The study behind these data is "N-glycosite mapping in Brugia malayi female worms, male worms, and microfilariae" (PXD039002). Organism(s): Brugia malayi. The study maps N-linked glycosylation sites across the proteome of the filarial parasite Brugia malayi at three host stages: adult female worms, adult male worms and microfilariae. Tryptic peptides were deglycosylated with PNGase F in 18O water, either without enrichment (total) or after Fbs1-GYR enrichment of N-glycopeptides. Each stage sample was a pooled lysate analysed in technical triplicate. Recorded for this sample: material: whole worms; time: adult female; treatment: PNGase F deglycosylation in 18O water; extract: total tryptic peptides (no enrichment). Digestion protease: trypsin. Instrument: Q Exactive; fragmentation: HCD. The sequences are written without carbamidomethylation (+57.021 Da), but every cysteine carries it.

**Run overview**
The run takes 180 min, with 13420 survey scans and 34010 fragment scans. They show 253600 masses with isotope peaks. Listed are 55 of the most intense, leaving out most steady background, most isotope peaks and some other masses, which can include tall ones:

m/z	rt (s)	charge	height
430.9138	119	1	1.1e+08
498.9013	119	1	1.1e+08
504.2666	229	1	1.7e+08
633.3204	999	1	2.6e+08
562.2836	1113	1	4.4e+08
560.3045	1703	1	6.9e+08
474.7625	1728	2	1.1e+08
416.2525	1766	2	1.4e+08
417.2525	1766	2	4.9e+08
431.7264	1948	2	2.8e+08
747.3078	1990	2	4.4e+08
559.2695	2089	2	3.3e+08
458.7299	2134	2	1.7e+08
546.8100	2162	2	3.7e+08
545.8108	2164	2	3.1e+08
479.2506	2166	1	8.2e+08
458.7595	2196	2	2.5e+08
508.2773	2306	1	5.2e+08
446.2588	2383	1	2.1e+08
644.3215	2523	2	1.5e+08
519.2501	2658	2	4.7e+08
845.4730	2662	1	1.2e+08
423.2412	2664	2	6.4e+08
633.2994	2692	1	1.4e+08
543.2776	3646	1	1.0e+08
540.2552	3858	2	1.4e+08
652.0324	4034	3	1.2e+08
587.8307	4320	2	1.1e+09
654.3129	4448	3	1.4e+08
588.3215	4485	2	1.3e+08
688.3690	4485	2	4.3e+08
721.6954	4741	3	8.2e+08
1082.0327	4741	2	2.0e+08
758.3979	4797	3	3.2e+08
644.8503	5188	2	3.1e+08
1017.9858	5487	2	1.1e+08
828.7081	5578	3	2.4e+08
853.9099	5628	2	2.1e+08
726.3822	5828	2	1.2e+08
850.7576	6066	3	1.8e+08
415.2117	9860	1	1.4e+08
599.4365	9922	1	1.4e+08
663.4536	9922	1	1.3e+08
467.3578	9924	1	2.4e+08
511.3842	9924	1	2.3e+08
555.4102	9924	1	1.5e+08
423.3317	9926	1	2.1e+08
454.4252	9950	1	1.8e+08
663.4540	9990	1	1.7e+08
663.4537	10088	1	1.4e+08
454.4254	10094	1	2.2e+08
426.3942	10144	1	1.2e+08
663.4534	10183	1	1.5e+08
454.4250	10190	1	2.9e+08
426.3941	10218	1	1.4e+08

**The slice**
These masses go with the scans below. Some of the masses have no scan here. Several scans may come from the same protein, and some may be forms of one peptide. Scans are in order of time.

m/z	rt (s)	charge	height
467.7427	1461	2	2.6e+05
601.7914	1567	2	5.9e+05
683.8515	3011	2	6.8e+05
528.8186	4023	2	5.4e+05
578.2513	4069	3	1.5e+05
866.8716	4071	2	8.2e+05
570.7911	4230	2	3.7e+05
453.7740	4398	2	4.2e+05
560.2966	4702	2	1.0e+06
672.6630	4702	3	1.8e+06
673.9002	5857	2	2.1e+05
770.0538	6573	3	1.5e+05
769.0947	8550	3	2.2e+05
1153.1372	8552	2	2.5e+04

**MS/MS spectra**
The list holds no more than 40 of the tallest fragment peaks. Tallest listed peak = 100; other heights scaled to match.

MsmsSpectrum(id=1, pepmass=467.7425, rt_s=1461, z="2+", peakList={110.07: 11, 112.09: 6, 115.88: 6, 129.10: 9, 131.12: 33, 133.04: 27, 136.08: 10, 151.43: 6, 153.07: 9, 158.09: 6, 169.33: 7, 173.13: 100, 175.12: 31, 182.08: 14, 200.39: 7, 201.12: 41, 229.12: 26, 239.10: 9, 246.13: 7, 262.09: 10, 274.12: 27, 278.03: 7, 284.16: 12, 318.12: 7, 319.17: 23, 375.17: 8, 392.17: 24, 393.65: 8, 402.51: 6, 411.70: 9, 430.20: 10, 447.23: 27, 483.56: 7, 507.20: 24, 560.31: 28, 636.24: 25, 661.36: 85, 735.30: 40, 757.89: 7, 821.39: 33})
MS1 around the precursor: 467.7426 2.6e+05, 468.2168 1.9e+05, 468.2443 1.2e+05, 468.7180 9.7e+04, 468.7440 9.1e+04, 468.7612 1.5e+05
Ranking:
1. ICTIQSGR [99%]
Fragment matches:
661.36,y6
821.39,y7
175.12,y1
560.31,y5
274.12,b2
133.04,imm. C(cam)
447.23,y4
319.17,y3
430.20,y4-NH3
375.17,b3
246.13,a2
158.09,y1-NH3
112.09,imm. R-NH3

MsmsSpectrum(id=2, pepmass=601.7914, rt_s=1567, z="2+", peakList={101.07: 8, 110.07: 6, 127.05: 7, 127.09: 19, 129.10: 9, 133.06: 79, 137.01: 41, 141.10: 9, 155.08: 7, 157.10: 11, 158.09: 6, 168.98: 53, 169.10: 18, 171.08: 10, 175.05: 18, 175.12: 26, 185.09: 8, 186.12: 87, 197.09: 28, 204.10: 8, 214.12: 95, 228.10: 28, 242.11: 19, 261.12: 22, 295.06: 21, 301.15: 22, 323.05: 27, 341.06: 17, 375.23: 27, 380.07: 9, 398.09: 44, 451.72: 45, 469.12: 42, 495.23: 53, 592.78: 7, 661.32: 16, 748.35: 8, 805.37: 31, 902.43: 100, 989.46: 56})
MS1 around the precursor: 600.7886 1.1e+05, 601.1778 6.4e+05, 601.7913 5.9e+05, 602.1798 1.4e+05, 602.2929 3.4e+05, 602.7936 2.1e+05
Ranking:
1. NVSPGSGNDISR [99%]
Fragment matches:
902.43,y9
214.12,b2
186.12,a2
989.46,y10
495.23,y10^2
451.72,y9^2
805.37,y8
197.09,b2-NH3
375.23,y3
175.12,y1
301.15,b3
242.11,int(SPG)
127.09,int(PG-CO)
661.32,y6
157.10,int(SP-CO)
185.09,int(SP)
748.35,y7
155.08,int(PG)
592.78,prec-H2O^2
158.09,y1-NH3

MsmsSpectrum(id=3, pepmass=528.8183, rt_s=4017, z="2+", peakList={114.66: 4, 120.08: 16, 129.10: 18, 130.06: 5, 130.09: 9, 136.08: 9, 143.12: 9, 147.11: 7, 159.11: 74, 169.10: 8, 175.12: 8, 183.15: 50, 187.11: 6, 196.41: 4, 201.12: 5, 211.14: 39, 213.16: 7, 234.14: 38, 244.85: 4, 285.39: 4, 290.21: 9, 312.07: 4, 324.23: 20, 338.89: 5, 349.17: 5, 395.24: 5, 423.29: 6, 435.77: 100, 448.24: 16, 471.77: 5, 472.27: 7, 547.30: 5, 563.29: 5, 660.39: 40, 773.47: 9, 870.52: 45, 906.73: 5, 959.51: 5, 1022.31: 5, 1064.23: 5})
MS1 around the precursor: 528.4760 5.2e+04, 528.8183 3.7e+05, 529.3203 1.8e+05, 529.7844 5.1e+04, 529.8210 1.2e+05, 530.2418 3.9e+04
Ranking:
1. SVPLLVVDSK [99%]
Fragment matches:
435.77,y8^2
159.11,a2
183.15,int(PL-CO)
870.52,y8
660.39,y6
211.14,int(PL)
234.14,y2
324.23,int(PLL)
129.10,y1-H2O
448.24,y4
773.47,y7
130.09,y1-NH3
169.10,b2-H2O
147.11,y1
213.16,int(LV)
187.11,b2
423.29,int(VPLL)
349.17,y3
547.30,y5

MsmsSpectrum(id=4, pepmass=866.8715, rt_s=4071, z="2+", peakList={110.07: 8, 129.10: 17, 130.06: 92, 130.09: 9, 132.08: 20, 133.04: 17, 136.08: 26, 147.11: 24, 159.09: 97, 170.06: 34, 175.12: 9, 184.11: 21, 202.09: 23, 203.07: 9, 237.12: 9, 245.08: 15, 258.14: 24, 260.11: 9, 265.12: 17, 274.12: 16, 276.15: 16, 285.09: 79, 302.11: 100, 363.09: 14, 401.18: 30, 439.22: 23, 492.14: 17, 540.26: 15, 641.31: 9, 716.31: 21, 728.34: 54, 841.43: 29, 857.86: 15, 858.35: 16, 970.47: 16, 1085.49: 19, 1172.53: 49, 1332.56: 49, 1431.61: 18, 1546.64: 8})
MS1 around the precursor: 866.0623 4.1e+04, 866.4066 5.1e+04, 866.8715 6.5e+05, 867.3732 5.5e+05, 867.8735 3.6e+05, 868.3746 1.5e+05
Ranking:
1. WDVCSDEISTTYEK [99%]
Fragment matches:
302.11,b2
159.09,imm. W
728.34,y6
1332.56,y11
1172.53,y10
401.18,b3
841.43,y7
136.08,imm. Y
258.14,y2-H2O
147.11,y1
439.22,y3
716.31,y12^2
1085.49,y9
1431.61,y12
492.14,int(CSDE)
129.10,y1-H2O
133.04,imm. C(cam)
265.12,int(TY)
276.15,y2
274.12,a2
970.47,y8
858.35,prec-NH3^2
245.08,int(DE)
857.86,prec-H2O^2
540.26,y4
363.09,int(CSD)
237.12,int(TY-CO)
260.11,int(VC)
203.07,int(SD)
641.31,y5
130.09,y1-NH3
1546.64,y13

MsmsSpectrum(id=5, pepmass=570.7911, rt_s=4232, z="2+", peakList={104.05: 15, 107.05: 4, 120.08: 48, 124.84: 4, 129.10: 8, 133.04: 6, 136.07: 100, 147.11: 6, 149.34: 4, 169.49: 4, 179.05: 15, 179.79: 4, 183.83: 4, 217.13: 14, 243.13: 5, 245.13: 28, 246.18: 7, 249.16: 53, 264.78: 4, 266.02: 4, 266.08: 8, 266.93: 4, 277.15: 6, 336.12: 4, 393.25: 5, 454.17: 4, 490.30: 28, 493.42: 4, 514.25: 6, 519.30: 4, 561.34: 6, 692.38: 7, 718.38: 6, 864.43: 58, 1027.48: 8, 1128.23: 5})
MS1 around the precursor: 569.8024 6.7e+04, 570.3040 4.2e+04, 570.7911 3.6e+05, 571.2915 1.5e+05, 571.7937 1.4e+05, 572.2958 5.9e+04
Ranking:
1. IYGDMAPFVK [99%]
Fragment matches:
136.07,imm. Y
864.43,y8
249.16,a2
120.08,imm. F
245.13,int(PF)
490.30,y4
104.05,imm. M
217.13,int(PF-CO)
129.10,y1-H2O
1027.48,y9
246.18,y2
692.38,y6
147.11,y1
561.34,y5
277.15,b2
514.25,y9^2
393.25,y3
336.12,int(YGD)

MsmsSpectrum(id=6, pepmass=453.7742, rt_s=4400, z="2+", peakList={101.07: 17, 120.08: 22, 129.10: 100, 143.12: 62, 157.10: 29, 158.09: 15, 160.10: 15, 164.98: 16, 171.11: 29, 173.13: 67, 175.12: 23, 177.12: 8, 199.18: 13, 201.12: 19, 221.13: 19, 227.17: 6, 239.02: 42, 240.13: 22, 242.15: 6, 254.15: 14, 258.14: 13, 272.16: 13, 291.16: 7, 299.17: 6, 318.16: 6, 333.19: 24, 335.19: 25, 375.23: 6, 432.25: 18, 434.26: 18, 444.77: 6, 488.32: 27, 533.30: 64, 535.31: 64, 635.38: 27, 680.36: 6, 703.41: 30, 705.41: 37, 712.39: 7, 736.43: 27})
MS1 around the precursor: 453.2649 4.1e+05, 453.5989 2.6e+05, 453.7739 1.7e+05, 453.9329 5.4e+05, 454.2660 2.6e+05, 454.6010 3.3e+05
Ranking:
1. GLTFLTVR [98%]
Fragment matches:
143.12,a2
171.11,b2
488.32,y4
635.38,y5
736.43,y6
175.12,y1
120.08,imm. F
158.09,y1-NH3
254.15,b3-H2O
272.16,b3
444.77,prec-H2O^2
375.23,y3

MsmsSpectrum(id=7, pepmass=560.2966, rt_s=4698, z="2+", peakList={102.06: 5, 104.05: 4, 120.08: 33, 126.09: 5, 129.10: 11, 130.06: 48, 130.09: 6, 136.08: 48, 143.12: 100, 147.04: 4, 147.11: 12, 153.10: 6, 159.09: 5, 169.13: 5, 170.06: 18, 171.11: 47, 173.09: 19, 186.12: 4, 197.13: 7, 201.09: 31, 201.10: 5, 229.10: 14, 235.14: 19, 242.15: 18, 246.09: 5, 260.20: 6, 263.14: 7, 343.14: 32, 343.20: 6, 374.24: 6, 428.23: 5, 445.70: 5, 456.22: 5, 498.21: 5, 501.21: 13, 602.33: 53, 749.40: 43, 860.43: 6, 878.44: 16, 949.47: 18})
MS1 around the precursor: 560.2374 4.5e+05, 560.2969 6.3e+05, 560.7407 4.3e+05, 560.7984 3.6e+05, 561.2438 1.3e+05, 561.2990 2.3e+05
Ranking:
1. GLAEFPMNLK [99%]
Fragment matches:
143.12,a2
602.33,y5
171.11,b2
749.40,y6
120.08,imm. F
343.14,int(PMN)
201.09,int(AE)
173.09,int(AE-CO)
949.47,y8
242.15,b3
878.44,y7
229.10,int(PM)
147.11,y1
129.10,y1-H2O
374.24,y3
860.43,y7-H2O
260.20,y2
153.10,b2-H2O
130.09,y1-NH3
201.10,int(PM-CO)
456.22,int(PMNL)
102.06,imm. E
246.09,int(MN)
104.05,imm. M

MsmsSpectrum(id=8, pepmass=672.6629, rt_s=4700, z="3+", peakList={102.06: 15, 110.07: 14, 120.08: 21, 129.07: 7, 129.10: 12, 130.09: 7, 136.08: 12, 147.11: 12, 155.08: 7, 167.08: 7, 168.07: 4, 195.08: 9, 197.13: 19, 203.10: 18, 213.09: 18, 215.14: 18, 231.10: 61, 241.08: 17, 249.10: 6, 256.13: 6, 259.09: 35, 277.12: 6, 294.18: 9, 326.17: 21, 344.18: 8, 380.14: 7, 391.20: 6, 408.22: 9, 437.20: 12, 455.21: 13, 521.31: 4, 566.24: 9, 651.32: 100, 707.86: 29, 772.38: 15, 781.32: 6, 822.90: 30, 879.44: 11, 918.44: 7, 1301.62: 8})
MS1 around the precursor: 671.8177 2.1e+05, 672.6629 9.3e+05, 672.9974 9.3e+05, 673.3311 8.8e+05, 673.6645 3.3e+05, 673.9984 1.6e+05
Ranking:
1. EEITELPGTQHMEINFK [99%]
Fragment matches:
651.32,y11^2
231.10,a2
259.09,b2
822.90,y14^2
707.86,y12^2
120.08,imm. F
197.13,int(IT-H2O)
215.14,int(IT)
241.08,b2-H2O
102.06,a1
772.38,y13^2
110.07,imm. H
455.21,b4-H2O
147.11,y1
129.10,y1-H2O
879.44,y15^2
294.18,y2
408.22,y3
1301.62,y11
344.18,a3
130.09,y1-NH3
918.44,y7
155.08,int(PG)
391.20,y6^2
256.13,int(PGT)
521.31,y4

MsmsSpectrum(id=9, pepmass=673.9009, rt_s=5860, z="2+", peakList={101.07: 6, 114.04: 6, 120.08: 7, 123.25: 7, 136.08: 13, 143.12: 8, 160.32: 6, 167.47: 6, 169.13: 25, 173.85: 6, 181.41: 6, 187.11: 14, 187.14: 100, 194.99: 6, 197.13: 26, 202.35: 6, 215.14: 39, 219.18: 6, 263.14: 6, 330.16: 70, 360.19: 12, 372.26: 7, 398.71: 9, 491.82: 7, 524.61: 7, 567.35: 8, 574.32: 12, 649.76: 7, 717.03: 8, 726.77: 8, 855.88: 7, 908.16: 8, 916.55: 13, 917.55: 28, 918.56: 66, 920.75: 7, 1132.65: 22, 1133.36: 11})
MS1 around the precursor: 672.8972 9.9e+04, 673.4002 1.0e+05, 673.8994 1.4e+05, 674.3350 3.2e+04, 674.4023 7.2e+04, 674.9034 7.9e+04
Ranking:
1. TLDVPVYVLAVR with an M+2 precursor [35%]
Fragment matches:
187.14,a2
330.16,b3
918.56,y8 iso2
215.14,b2
917.55,y8 iso1
197.13,b2-H2O
136.08,imm. Y
916.55,y8
360.19,int(PVY)
263.14,int(VY)

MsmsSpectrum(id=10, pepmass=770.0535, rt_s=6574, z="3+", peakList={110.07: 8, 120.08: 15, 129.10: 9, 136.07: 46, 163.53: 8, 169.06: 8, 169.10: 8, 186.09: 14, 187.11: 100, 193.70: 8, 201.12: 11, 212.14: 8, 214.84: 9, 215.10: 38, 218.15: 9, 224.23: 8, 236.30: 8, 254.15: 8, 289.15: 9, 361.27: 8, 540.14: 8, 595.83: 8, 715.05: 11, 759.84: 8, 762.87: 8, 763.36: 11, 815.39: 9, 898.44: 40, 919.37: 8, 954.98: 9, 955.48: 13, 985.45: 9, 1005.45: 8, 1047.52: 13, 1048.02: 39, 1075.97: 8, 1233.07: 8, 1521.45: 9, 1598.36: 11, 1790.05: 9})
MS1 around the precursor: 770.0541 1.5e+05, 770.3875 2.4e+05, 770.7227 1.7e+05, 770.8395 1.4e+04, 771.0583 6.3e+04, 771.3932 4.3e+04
Ranking:
1. DVGQISLAYLTAATHGFSEEAK [90%]
Fragment matches:
187.11,a2
136.07,imm. Y
898.44,y17^2
215.10,b2
120.08,imm. F
186.09,int(GQ)
1047.52,y20^2
955.48,y18^2 iso1
201.12,y2-NH3
763.36,y14^2 iso1
129.10,y1-H2O
218.15,y2
954.98,y18^2
762.87,y14^2
110.07,imm. H
1005.45,y9

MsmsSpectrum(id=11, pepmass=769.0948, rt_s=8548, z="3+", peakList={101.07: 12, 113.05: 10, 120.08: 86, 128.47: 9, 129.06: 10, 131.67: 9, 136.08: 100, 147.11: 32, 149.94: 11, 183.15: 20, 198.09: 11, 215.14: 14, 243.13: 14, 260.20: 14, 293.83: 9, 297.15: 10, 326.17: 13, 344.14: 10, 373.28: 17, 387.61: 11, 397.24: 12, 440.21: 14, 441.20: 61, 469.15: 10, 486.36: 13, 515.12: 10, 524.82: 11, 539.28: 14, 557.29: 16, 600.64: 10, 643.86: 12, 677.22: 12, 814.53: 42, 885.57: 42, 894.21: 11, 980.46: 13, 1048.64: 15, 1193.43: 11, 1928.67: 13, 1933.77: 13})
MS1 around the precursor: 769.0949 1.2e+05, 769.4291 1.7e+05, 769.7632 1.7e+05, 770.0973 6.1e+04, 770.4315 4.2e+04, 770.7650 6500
Ranking:
1. IEQSVPIDDIFYAGTGLLLLK [90%]
Fragment matches:
136.08,imm. Y
120.08,imm. F
441.20,b4-NH3
814.53,y8
885.57,y9
147.11,y1
373.28,y3
557.29,b5
1048.64,y10
539.28,b5-H2O
260.20,y2
215.14,a2
243.13,b2
440.21,b4-H2O
326.17,int(PID)
486.36,y4
980.46,b9-NH3
101.07,imm. Q
397.24,int(SVPI)
524.82,y10^2
129.06,int(AG)
344.14,int(IDD)

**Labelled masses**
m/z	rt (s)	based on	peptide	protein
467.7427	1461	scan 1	ICTIQSGR	bma-copa-1
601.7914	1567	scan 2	NVSPGSGNDISR	bma-copa-1
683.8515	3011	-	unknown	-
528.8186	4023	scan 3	SVPLLVVDSK	bma-copa-1
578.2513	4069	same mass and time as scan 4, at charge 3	WDVCSDEISTTYEK	bma-ctsa-1.1
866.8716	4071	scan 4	WDVCSDEISTTYEK	bma-ctsa-1.1
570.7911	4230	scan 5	IYGDMAPFVK	bma-ctsa-1.1
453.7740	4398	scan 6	GLTFLTVR	bma-ctsa-1.1
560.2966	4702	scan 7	GLAEFPMNLK	bma-ctsa-1.1
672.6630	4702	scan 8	EEITELPGTQHMEINFK	bma-ctsa-1.1
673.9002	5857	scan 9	TLDVPVYVLAVR with an M+2 precursor (only a guess)	bma-copa-1, if the peptide is right
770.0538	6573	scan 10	DVGQISLAYLTAATHGFSEEAK	bma-copa-1
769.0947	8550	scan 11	IEQSVPIDDIFYAGTGLLLLK	bma-copa-1
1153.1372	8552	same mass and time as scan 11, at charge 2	IEQSVPIDDIFYAGTGLLLLK	bma-copa-1

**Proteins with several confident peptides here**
- Scans 1, 2, 3, 10 and 11: 5 peptides of Coatomer subunit alpha (bma-copa-1, A0A0H5S3R0). These scans cover residues 173-184, 456-476, 760-781, 1050-1059 and 1232-1239 of its 1239 residues. Scan 9 may belong here too.
- Scans 4, 5, 6, 7 and 8: 5 peptides of Carboxypeptidase (bma-ctsa-1.1, A0A0J9XPA0). These scans cover residues 17-33, 179-188, 355-378 and 436-443 of its 468 residues.